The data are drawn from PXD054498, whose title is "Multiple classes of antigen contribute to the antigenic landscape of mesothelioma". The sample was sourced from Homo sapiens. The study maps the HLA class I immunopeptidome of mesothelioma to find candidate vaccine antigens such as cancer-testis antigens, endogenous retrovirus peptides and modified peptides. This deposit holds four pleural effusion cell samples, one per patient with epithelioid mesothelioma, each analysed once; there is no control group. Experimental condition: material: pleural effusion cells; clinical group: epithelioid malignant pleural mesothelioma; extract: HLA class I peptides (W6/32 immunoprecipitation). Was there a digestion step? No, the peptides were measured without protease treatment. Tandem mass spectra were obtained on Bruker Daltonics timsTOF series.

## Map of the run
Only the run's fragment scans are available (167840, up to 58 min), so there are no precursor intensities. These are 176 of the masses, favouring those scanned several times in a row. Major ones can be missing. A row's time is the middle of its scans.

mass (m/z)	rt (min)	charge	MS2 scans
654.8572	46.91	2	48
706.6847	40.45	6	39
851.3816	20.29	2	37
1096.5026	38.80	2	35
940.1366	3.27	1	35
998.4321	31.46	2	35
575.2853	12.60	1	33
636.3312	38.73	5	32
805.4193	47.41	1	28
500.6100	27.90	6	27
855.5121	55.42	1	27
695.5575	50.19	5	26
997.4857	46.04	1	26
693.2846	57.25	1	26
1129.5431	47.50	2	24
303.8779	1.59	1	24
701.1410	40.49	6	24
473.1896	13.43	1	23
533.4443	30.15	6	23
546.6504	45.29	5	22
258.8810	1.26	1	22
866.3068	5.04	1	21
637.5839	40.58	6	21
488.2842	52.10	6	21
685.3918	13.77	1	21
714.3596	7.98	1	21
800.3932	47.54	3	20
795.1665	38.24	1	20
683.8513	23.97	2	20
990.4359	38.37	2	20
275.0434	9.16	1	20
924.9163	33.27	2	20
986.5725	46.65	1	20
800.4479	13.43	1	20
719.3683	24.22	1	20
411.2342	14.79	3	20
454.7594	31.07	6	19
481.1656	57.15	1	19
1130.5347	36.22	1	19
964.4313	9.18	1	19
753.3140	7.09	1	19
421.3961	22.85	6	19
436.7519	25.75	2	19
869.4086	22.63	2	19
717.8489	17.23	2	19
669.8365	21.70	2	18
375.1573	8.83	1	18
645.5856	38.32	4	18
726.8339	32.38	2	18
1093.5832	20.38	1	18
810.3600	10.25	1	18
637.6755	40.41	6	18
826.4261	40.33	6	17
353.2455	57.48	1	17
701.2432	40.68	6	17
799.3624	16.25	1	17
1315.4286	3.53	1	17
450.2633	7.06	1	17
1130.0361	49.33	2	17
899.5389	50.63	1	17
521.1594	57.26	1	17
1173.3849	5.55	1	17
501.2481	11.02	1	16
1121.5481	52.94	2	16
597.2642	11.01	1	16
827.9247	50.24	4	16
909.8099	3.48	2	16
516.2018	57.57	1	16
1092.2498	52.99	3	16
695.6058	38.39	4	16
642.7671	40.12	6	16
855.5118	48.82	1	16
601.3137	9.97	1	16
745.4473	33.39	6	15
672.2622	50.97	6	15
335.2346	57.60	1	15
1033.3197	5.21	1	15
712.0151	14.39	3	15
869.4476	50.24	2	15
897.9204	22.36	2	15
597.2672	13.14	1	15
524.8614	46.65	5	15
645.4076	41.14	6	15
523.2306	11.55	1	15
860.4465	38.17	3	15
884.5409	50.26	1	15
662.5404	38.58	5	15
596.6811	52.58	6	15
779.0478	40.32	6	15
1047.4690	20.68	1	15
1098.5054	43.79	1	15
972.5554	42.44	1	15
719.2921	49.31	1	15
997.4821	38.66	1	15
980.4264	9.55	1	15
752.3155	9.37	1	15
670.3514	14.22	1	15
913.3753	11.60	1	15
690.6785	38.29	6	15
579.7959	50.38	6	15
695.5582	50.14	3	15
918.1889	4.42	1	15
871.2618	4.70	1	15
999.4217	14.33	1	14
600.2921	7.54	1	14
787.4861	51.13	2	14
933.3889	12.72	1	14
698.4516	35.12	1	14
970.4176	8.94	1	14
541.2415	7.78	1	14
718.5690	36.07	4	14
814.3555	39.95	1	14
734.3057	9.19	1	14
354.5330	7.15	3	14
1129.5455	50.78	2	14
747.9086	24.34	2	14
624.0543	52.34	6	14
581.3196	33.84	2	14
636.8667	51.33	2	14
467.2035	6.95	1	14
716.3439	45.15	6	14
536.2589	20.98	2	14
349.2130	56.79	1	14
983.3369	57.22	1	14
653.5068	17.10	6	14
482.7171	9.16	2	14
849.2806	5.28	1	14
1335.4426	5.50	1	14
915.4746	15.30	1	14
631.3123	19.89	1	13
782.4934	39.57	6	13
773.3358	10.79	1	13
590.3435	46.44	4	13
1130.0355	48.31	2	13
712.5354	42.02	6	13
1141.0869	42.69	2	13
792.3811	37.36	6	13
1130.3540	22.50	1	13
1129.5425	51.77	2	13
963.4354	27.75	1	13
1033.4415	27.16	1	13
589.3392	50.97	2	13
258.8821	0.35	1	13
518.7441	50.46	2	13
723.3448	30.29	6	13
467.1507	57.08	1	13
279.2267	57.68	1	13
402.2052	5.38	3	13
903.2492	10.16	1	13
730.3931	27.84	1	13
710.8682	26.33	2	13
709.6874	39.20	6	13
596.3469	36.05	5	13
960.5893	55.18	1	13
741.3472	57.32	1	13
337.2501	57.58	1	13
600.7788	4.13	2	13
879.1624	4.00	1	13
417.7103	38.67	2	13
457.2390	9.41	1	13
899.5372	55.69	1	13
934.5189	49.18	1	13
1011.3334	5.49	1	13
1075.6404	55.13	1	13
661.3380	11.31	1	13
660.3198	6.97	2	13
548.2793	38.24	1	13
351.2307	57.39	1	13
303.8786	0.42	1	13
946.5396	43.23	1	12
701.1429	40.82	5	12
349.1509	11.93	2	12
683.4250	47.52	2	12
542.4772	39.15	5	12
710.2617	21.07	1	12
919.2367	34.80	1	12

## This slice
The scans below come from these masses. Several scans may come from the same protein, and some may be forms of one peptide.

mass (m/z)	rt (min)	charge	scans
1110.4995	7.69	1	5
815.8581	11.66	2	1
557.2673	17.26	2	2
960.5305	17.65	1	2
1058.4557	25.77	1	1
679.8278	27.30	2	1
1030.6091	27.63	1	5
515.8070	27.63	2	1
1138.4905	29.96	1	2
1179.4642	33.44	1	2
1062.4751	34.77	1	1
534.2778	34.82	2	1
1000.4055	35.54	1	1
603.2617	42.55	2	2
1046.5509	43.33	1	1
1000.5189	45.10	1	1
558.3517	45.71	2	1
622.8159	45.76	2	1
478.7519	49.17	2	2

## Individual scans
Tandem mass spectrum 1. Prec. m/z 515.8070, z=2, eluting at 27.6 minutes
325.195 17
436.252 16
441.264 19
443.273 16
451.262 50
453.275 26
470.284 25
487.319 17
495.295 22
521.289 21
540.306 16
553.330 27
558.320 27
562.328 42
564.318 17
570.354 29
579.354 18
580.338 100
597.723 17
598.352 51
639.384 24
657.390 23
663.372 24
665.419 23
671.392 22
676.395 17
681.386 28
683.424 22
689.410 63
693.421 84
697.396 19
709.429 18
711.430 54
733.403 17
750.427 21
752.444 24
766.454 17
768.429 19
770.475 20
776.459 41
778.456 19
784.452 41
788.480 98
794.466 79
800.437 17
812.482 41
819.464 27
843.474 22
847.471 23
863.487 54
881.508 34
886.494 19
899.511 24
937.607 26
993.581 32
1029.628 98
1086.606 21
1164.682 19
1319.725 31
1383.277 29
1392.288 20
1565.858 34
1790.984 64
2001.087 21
Ions assigned:
b4-NH3 453.28
b4 470.28
a5 570.35
b5-H2O 580.34
b5 598.35
y6-H2O 671.39
y6 689.41
b6-H2O 693.42
b6 711.43
y7-H2O 770.48
y7 788.48
b7-H2O 794.47
b7 812.48
b8-H2O 881.51
b8 899.51
First choice: EIVKQITSI
Match probability: 0.99
From: Small ribosomal subunit protein uS10 (RPS20, P60866)

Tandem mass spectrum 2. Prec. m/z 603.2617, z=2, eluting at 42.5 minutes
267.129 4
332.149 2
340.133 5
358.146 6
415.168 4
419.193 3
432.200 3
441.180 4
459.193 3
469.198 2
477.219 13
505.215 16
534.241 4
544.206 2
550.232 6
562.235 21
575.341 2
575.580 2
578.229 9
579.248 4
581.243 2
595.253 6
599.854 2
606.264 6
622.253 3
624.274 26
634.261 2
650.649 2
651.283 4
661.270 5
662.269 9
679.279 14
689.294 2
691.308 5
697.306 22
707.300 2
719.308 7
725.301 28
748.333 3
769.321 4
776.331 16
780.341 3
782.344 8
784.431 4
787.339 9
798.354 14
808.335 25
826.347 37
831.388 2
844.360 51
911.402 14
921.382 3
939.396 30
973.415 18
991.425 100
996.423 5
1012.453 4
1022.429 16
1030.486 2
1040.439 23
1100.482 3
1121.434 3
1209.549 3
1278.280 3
Ions assigned:
y2 267.13
int. GYH 358.15
int. GYHG 415.17
b4 419.19
int. HGYT 459.19
y4-H2O 469.20
int. FGYH 505.22
y5-H2O 606.26
y5 624.27
a6 691.31
b6 719.31
a7 748.33
y6-H2O 769.32
b7 776.33
y6 787.34
y7-H2O 826.35
y7 844.36
a8 911.40
b8-H2O 921.38
b8 939.40
y8-H2O 973.42
y8 991.43
a9 1012.45
b9-H2O 1022.43
b9 1040.44
First choice: DVFGYHGYTF
Match probability: 0.99
From: SUMO-activating enzyme subunit 1 (SAE1, Q9UBE0)

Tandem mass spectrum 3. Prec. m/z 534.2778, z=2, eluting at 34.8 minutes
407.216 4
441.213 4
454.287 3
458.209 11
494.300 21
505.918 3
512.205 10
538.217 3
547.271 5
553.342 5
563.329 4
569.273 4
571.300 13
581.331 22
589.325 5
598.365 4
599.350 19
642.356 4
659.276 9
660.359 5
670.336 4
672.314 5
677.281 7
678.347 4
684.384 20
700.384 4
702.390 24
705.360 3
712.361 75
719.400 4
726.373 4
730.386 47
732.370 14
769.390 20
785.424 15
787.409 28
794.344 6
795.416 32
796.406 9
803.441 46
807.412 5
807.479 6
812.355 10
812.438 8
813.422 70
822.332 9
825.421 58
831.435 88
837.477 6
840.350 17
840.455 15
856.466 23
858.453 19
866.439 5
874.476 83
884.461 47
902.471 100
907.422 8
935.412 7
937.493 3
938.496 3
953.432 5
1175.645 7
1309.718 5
Ions assigned:
b7-H2O²⁺ 407.22
b4-H2O 494.30
b5-H2O 581.33
b5 599.35
a6 702.39
b6 730.39
a7 803.44
y7-H2O 807.41
b7-H2O 813.42
y7 825.42
b7 831.44
a8 874.48
b8-H2O 884.46
b8 902.47
y8 938.50
First choice: ELIRSMTAF
Match probability: 0.99
From: Protein CMSS1 (CMSS1, Q9BQ75)

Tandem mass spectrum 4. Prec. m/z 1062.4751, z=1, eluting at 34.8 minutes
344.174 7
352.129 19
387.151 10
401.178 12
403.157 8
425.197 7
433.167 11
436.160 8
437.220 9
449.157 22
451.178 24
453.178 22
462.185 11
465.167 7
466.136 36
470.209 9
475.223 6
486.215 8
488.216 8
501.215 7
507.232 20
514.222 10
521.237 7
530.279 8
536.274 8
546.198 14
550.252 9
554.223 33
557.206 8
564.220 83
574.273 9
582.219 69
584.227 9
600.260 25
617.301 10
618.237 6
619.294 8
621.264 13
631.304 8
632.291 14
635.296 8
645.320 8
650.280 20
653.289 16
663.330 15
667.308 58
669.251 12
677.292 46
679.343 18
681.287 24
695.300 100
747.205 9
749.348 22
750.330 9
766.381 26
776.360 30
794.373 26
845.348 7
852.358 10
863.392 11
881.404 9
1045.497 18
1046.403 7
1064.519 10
Ions assigned:
int. TEI 344.17
b3 352.13
int. GYTE 451.18
b4 453.18
a5 554.22
b5 582.22
a6 667.31
b6-H2O 677.29
b6 695.30
a7 766.38
b7-H2O 776.36
b7 794.37
b8-H2O 863.39
b8 881.40
First choice: MGYTEIVSY
Match probability: 0.95
From: Protein TANC2 (TANC2, Q9HCD6)

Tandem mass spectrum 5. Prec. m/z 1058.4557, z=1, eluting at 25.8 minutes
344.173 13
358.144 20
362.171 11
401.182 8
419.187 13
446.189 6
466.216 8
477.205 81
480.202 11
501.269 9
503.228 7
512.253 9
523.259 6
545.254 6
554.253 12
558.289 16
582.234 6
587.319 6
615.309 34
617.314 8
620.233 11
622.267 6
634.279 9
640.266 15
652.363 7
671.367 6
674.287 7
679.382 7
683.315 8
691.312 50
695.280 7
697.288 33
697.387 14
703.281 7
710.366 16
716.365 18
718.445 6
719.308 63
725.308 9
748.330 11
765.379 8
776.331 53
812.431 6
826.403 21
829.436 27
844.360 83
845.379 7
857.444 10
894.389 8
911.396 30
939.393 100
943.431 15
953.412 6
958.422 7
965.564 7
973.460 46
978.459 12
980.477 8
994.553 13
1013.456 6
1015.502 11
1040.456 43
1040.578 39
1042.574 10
Relative to scan 2, the neutral mass is about 147.06 Da lighter. Recurring here: scan 2's b4, b6, b7 and b8. Shifted by that mass: that scan's y5 to 477.21 (y4 here), y6 to 640.27 (y5 here), y7 to 697.29 (y6 here), y8 to 844.36 (y7 here).
Ions assigned:
int. GYH 358.14
b3 362.17
b4-H2O 401.18
b4 419.19
y4 477.21
y5 640.27
a6 691.31
y6 697.29
b6 719.31
a7 748.33
b7 776.33
y7 844.36
a8 911.40
b8 939.39
y8 943.43
First choice: DVFGYHGYT
Match probability: 0.99
From: SUMO-activating enzyme subunit 1 (SAE1, Q9UBE0)

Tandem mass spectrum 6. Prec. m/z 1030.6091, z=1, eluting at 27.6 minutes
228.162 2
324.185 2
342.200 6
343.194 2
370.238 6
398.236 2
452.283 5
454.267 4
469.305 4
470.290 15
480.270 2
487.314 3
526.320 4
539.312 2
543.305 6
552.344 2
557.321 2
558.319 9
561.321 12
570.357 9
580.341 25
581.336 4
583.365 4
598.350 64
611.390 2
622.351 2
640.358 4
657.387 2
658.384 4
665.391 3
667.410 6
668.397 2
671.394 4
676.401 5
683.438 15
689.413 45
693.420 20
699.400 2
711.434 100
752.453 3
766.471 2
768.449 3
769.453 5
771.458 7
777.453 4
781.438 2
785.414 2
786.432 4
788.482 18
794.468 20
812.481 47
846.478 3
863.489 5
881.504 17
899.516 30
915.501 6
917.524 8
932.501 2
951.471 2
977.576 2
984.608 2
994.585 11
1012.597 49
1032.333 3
The same neutral mass as scan 1, in a different charge state and at about the same time. Shared peaks include that scan's b4, b5, b6, b7, b8, y6 and y7.
Ions assigned:
b3 342.20
int. QIT 343.19
int. KQI 370.24
b4-H2O 452.28
int. IVKQ 469.31
b4 470.29
y5-H2O 543.31
y5 561.32
a5 570.36
b5-H2O 580.34
b5-H2O 13C 581.34
b5 598.35
a6 683.44
y6 689.41
b6-H2O 693.42
b6 711.43
y7-NH3 771.46
y7 788.48
b7-H2O 794.47
b7 812.48
b8-H2O 881.50
b8 899.52
prec-H2O 1012.60
First choice: EIVKQITSI
Match probability: 0.99
From: Small ribosomal subunit protein uS10 (RPS20, P60866)

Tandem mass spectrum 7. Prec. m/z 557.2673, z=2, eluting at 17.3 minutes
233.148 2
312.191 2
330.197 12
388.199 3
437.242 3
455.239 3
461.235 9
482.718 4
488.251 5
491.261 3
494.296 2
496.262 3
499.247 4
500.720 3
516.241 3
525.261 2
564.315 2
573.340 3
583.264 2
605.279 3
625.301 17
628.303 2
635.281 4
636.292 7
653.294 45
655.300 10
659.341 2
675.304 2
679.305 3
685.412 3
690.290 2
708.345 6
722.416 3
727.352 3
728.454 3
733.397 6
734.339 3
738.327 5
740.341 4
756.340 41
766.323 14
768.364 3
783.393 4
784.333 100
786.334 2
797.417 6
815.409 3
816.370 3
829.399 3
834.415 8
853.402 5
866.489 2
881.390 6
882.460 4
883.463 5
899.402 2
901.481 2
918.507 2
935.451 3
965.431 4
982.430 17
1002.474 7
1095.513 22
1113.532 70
Ions assigned:
y2 233.15
y3-H2O 312.19
y3 330.20
y4 461.24
b8-H2O²⁺ 482.72
b4 516.24
a5 625.30
b5-H2O 635.28
b5-NH3 636.29
b5 653.29
y6 727.35
a6 756.34
b6-H2O 766.32
b6 784.33
a7 853.40
b7 881.39
y7 883.46
b8-NH3 965.43
b8 982.43
prec 1113.53
First choice: ETREHMPTL
Match probability: 0.99
From: THO complex subunit 1 (THOC1, Q96FV9)

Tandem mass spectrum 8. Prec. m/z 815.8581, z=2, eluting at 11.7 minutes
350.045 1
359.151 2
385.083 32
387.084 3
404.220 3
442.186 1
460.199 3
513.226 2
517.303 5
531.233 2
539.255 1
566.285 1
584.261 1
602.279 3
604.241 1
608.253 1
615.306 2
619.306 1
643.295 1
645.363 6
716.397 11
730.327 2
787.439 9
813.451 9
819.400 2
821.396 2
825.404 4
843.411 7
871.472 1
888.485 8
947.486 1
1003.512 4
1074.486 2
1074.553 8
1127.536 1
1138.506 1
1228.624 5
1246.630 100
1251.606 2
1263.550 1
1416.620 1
Ions assigned: nothing assigned
First choice: no reliable match

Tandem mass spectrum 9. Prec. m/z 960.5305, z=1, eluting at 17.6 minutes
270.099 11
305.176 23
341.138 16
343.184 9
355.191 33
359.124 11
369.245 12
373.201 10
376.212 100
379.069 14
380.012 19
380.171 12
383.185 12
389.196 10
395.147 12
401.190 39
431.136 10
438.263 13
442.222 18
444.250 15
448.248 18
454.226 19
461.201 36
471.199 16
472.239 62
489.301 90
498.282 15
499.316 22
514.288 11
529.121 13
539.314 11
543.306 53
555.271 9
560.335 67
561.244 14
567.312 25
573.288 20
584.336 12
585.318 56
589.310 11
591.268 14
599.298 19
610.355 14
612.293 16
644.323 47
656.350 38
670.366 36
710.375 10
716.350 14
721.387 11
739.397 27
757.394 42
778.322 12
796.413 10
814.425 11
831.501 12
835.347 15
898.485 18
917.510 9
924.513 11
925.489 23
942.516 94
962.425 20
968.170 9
Ions assigned:
y3 305.18
int. AIAI 369.25
a4 373.20
y4 376.21
b4 401.19
b5-H2O 454.23
b5 472.24
y5 489.30
y6-NH3 543.31
y6 560.34
b6-H2O 567.31
b6 585.32
b7 656.35
b8-H2O 739.40
b8 757.39
b9-H2O 796.41
b9 814.43
y9 831.50
prec-H2O 942.52
First choice: ESAIAIATGK
Match probability: 0.99
From: Pro-cathepsin H (CTSH, P09668)

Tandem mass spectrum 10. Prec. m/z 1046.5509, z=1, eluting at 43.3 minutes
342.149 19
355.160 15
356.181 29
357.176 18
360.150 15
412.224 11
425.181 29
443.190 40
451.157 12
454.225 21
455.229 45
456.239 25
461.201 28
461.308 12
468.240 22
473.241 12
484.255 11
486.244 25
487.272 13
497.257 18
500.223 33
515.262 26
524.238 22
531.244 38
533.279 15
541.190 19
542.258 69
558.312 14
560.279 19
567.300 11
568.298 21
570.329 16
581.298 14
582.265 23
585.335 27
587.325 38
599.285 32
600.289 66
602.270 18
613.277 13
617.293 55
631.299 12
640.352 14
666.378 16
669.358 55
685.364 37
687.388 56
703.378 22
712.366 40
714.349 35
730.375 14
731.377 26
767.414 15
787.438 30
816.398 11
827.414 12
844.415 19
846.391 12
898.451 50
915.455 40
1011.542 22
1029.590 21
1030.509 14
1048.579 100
Ions assigned:
b3 360.15
b4 461.20
y5 487.27
b5-H2O 542.26
b5 560.28
b6-H2O 599.29
b6 617.29
y7 687.39
b7-H2O 712.37
b7 730.38
b8 844.42
b9 915.46
First choice: EVMTVGINAI
Match probability: 0.99
From: Protein SDA1 homolog (SDAD1, Q9NVU7)

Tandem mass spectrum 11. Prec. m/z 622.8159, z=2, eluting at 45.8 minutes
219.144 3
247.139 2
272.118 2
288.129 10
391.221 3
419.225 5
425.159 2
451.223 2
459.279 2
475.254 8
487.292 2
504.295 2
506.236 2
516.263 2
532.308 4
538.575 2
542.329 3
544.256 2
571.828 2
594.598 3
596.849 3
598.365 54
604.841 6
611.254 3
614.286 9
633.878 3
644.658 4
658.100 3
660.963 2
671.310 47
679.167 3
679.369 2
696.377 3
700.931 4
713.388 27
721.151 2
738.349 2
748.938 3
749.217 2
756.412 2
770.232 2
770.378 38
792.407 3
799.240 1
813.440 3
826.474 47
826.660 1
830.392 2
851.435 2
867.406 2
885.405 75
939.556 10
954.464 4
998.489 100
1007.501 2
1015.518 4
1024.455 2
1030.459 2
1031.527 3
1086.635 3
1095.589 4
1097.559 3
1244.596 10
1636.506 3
Ions assigned:
a2 219.14
b2 247.14
int. DVG 272.12
y3 451.22
b4 475.25
int. GYER 506.24
y4 614.29
y5 671.31
y6 770.38
y7-H2O 867.41
y7 885.41
y8 998.49
y9 1097.56
First choice: FVIDVGYERF
Match probability: 0.99
From: Actin-related protein 3C (ACTR3C, Q9C0K3) (or a close relative)

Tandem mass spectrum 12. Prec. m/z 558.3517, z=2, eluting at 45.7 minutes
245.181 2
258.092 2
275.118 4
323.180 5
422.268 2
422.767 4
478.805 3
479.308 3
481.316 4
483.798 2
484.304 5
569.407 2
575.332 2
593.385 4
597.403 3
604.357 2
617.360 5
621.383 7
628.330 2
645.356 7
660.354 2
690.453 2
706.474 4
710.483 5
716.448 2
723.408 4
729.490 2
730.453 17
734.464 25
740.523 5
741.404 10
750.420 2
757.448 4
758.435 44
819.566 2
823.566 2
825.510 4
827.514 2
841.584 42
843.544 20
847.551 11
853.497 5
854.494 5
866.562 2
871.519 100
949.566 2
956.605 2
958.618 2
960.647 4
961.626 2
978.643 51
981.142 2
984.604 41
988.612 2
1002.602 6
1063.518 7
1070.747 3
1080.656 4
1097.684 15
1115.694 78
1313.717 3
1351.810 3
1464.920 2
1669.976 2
Ions assigned:
y2 245.18
b6²⁺ 323.18
b9-H2O²⁺ 483.80
a6 617.36
b6 645.36
y7-H2O 710.48
b7 758.44
y8-H2O 823.57
y8 841.58
b8-H2O 853.50
b8-H2O 13C 854.49
b8 871.52
a9 956.61
y9-H2O 960.65
y9 978.64
b9 984.60
prec 1115.69
First choice: HHLSLGLLLL
Match probability: 0.95
From: Neuronal acetylcholine receptor subunit alpha-10 (CHRNA10, Q9GZZ6)

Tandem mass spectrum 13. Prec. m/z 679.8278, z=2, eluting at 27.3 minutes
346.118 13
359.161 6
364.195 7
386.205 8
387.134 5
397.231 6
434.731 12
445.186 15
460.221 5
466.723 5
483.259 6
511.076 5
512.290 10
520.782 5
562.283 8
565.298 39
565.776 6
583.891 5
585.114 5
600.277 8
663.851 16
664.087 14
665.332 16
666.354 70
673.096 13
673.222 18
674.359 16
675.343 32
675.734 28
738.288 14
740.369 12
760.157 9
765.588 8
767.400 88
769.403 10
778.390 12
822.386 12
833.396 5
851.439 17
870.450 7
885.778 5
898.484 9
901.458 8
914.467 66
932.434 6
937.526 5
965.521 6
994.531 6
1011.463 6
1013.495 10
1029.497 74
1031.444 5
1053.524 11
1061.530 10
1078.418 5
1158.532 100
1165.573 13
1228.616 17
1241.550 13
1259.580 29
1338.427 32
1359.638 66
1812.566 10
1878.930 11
Ions assigned:
int. TED 346.12
b4 445.19
y4 565.30
y5 666.35
y6 767.40
y7 914.47
y8 1029.50
y9 1158.53
y10 1259.58
First choice: VTEDFTTYINR
Match probability: 0.99
From: OTU domain-containing protein 5 (OTUD5, Q96G74)

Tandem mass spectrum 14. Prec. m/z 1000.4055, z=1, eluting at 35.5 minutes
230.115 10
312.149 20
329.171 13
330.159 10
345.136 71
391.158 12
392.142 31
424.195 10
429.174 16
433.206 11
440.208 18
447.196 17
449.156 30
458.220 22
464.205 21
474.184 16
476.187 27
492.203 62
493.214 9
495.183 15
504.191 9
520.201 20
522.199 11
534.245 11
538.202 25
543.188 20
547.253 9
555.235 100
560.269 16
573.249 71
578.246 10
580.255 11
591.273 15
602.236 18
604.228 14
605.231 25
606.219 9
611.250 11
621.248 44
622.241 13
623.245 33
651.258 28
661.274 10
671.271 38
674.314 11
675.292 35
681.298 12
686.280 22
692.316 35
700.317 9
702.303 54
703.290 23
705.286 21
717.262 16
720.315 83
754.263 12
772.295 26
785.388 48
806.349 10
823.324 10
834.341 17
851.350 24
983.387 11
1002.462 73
Ions assigned:
b3 330.16
int. TQD 345.14
int. QDF 391.16
b4-H2O 440.21
b4 458.22
int. TQDF 492.20
int. TQDF 13C 493.21
int. QDFM 522.20
y4 543.19
b5-H2O 555.24
b5 573.25
a6 692.32
b6-H2O 702.30
b6-NH3 703.29
b6 720.32
y6 772.30
b7-NH3 834.34
b7 851.35
prec-NH3 983.39
First choice: EVTQDFMM
Match probability: 0.99
From: Pro-cathepsin H (CTSH, P09668)

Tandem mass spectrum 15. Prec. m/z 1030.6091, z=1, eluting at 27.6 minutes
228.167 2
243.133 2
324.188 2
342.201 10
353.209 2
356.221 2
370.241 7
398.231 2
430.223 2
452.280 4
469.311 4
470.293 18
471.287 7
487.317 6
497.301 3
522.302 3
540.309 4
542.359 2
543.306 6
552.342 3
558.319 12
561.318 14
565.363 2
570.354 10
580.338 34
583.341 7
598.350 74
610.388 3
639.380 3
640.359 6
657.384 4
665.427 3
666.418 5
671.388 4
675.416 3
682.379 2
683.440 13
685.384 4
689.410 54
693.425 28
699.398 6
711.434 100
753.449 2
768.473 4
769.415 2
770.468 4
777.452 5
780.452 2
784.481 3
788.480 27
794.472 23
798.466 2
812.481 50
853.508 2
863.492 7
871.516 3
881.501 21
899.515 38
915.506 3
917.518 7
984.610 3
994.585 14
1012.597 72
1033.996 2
Same precursor as scan 6 and at about the same time. Recurring here: scan 6's b4, b5, b6, b7, b8, y5, y6 and y7.
Ions assigned:
int. VK 228.17
b2 243.13
b3 342.20
int. VKQ 356.22
int. KQI 370.24
int. QITS 430.22
b4-H2O 452.28
int. IVKQ 469.31
b4 470.29
int. KQIT 471.29
y5-H2O 543.31
y5 561.32
a5 570.35
b5-H2O 580.34
b5 598.35
a6 683.44
y6 689.41
b6-H2O 693.43
b6 711.43
y7-H2O 770.47
a7 784.48
y7 788.48
b7-H2O 794.47
b7 812.48
a8 871.52
b8-H2O 881.50
b8 899.52
prec-H2O 1012.60
First choice: EIVKQITSI
Match probability: 0.99
From: Small ribosomal subunit protein uS10 (RPS20, P60866)

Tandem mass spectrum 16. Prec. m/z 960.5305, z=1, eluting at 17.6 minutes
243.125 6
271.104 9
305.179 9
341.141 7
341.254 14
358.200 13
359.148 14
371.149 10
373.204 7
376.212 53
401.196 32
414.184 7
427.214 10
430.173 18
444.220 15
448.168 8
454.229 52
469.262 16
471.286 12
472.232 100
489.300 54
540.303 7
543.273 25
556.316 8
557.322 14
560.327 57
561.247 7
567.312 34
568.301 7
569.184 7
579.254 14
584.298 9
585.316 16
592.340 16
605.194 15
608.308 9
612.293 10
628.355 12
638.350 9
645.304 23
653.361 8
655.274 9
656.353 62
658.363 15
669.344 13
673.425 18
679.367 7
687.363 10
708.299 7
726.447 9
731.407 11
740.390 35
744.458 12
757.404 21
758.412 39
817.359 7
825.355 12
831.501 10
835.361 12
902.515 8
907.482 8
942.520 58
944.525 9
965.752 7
Same precursor as scan 9 and at about the same time. The peaks in common include scan 9's b6, b7, b8, y3, y4, y5, y6 and y9.
Ions assigned:
y3 305.18
y4-H2O 358.20
a4 373.20
y4 376.21
b4 401.20
b5-H2O 454.23
y5-H2O 471.29
b5 472.23
y5 489.30
a6 557.32
y6 560.33
b6-H2O 567.31
b6 585.32
a7 628.36
b7-H2O 638.35
b7 656.35
y7 673.43
y8-H2O 726.45
y8 744.46
b8 757.40
y9 831.50
prec-H2O 942.52
First choice: ESAIAIATGK
Match probability: 0.99
From: Pro-cathepsin H (CTSH, P09668)

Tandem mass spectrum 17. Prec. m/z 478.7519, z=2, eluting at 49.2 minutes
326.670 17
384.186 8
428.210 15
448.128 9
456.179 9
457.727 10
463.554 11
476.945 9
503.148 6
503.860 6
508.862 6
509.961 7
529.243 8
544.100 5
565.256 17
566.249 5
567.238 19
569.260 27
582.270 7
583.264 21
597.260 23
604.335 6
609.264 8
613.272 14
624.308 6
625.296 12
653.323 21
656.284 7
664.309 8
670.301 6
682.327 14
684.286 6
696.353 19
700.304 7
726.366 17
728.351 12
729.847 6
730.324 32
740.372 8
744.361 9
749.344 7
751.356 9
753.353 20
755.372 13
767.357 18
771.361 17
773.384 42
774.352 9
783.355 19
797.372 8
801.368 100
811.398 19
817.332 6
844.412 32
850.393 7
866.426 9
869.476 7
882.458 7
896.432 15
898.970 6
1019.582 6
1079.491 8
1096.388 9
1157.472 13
Ions assigned: nothing assigned
First choice: unidentified

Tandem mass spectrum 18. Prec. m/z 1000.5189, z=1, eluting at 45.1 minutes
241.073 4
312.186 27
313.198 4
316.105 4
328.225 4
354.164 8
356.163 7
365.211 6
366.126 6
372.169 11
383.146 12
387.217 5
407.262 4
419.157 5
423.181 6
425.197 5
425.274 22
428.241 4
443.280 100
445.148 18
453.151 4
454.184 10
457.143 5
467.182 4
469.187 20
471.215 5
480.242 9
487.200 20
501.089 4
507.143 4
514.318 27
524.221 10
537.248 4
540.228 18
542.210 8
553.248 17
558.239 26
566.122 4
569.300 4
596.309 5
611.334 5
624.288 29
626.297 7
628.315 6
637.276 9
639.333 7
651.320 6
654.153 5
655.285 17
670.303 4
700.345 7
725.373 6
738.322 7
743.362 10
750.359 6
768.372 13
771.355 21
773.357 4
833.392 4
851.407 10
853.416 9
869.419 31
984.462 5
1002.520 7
Ions assigned:
int. PLT 312.19
y3-H2O 328.23
b3 372.17
y4-H2O 425.27
y4 443.28
b4-H2O 469.19
b4 487.20
y5 514.32
b5-H2O 540.23
b5 558.24
y6-H2O 611.33
b6-H2O 637.28
b6 655.29
b7-H2O 750.36
b7 768.37
b8-H2O 851.41
b8 869.42
First choice: EELDAPLTL
Match probability: 0.99
From: Fanconi anemia group G protein (FANCG, O15287)

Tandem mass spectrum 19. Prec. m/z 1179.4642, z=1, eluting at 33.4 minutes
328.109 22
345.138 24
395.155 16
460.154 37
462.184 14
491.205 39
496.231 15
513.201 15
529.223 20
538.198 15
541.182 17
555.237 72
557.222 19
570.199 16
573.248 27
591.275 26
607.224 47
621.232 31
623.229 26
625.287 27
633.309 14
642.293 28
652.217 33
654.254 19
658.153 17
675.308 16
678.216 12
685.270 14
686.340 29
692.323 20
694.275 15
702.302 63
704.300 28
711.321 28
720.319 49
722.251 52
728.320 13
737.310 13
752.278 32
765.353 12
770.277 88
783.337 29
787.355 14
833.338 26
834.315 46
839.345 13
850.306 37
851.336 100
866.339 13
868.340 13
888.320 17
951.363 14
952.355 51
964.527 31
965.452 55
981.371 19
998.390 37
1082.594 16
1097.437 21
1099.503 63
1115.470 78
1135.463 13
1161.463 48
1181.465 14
Compared with scan 14, the neutral mass is about 179.06 Da heavier. The peaks in common include scan 14's b5 and b6. Shifted by that mass: scan 14's y4 to 722.25 (y5 here), y6 to 951.36 (y7 here).
Ions assigned:
int. TQD 345.14
y3 460.15
int. DFMM[Oxidation] 541.18
b5-H2O 555.24
b5 573.25
y4 607.22
a6 692.32
b6-H2O 702.30
b6 720.32
y5 722.25
b7-H2O 833.34
b7-NH3 834.32
y6 850.31
y7 951.36
b8-NH3 981.37
b8 998.39
prec-CH4SO 1115.47
prec-H2O 1161.46
First choice: EVTQDFMM[Oxidation]Y
Match probability: 0.98
From: Pro-cathepsin H (CTSH, P09668)

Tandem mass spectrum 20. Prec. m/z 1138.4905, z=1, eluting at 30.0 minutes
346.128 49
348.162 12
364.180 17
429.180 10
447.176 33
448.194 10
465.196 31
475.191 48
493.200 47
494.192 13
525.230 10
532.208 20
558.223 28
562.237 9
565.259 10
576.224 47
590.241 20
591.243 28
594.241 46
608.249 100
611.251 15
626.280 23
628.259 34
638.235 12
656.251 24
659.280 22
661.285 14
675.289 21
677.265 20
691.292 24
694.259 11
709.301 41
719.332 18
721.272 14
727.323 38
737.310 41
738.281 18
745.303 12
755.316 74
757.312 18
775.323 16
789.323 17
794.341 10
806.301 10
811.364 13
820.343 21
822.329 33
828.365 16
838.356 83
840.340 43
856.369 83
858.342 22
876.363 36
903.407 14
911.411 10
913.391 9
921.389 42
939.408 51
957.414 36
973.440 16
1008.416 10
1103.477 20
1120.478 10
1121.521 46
Ions assigned:
int. TED 346.13
b3 364.18
int. DFTT 465.20
b5-H2O 590.24
b5 608.25
y5-H2O 628.26
a6 727.32
b6-H2O 737.31
b6 755.32
y6-H2O 757.31
y6 775.32
a7 828.37
b7-H2O 838.36
b7 856.37
y7-H2O 858.34
y7 876.36
b8-H2O 939.41
b8 957.41
prec-H2O 1120.48
First choice: YVTEDFTTY
Match probability: 0.99
From: OTU domain-containing protein 5 (OTUD5, Q96G74)

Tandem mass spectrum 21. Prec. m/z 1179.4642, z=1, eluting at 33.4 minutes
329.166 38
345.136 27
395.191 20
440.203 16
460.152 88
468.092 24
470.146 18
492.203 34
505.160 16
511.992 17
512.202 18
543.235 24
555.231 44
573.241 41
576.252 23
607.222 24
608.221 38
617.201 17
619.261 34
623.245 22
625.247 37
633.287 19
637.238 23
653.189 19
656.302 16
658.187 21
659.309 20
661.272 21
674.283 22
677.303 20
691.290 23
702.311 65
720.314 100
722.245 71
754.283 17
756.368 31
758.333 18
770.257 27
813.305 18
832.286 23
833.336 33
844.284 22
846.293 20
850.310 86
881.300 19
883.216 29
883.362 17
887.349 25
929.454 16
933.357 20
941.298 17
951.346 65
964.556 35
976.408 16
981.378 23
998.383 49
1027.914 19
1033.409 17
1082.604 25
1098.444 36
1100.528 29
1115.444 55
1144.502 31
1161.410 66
The same precursor as scan 19 and at about the same time. The peaks in common include that scan's b5, b6, b8, y3, y4, y5, y6 and y7.
Ions assigned:
int. TQD 345.14
b4-H2O 440.20
y3 460.15
int. TQDF 492.20
b5-H2O 555.23
b5 573.24
y4 607.22
b6-H2O 702.31
b6 720.31
y5 722.25
y6-H2O 832.29
b7-H2O 833.34
y6 850.31
y7-CH4SO 887.35
y7 951.35
b8 998.38
First choice: EVTQDFMM[Oxidation]Y
Match probability: 0.90
Lower-ranked matches: EVTQDFM[Oxidation]MY, 0.05
The doubt is over which residue is modified.
From: Pro-cathepsin H (CTSH, P09668)

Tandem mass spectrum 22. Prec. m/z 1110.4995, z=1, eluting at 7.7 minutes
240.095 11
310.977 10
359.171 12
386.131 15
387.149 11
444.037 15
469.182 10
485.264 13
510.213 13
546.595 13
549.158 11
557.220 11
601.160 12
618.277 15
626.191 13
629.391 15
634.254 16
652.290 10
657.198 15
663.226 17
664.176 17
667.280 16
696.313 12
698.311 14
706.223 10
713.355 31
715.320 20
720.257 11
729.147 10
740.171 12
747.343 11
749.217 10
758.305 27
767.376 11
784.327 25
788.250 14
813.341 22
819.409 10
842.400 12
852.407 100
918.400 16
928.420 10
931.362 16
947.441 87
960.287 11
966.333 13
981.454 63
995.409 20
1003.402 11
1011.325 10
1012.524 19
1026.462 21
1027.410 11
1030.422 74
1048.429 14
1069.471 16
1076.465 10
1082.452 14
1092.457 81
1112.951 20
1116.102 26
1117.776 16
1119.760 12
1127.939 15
Ions assigned:
b3 387.15
b4-NH3 469.18
b6-NH3 696.31
b6 713.36
b7 842.40
y7 852.41
y8 981.45
First choice: EEQVARESY
Match probability: 0.99
From: OTU domain-containing protein 5 (OTUD5, Q96G74)

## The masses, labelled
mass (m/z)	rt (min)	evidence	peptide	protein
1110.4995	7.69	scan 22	EEQVARESY	OTUD5
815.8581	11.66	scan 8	unknown	-
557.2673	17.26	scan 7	ETREHMPTL	THOC1
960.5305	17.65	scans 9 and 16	ESAIAIATGK	CTSH
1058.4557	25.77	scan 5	DVFGYHGYT	SAE1
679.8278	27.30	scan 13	VTEDFTTYINR	OTUD5
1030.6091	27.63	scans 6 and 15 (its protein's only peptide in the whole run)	EIVKQITSI	RPS20 (rests on one peptide)
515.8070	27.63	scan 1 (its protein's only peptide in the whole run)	EIVKQITSI	RPS20 (rests on one peptide)
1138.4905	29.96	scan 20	YVTEDFTTY	OTUD5
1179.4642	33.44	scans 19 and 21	EVTQDFMM[Oxidation]Y	CTSH
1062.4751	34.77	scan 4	MGYTEIVSY	TANC2
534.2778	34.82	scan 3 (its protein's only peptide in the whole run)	ELIRSMTAF	CMSS1 (rests on one peptide)
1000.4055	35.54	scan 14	EVTQDFMM	CTSH
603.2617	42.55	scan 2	DVFGYHGYTF	SAE1
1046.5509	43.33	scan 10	EVMTVGINAI	SDAD1
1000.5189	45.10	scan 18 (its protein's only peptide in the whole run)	EELDAPLTL	FANCG (rests on one peptide)
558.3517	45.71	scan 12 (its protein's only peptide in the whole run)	HHLSLGLLLL	CHRNA10 (rests on one peptide)
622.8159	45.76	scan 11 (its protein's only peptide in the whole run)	FVIDVGYERF	ACTR3C (or a close relative) (rests on one peptide)
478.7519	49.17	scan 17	unknown	-

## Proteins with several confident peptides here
- Scans 2 and 5: 2 peptides of SUMO-activating enzyme subunit 1 (SAE1, Q9UBE0). These scans cover residues 157-166 of its 346 residues.
- Scans 9, 14, 16, 19 and 21: 3 peptides of Pro-cathepsin H (CTSH, P09668). These scans cover residues 151-160 and 254-262 of its 335 residues.
- Scans 13, 20 and 22: 3 peptides of OTU domain-containing protein 5 (OTUD5, Q96G74). These scans cover residues 261-272 and 399-407 of its 571 residues.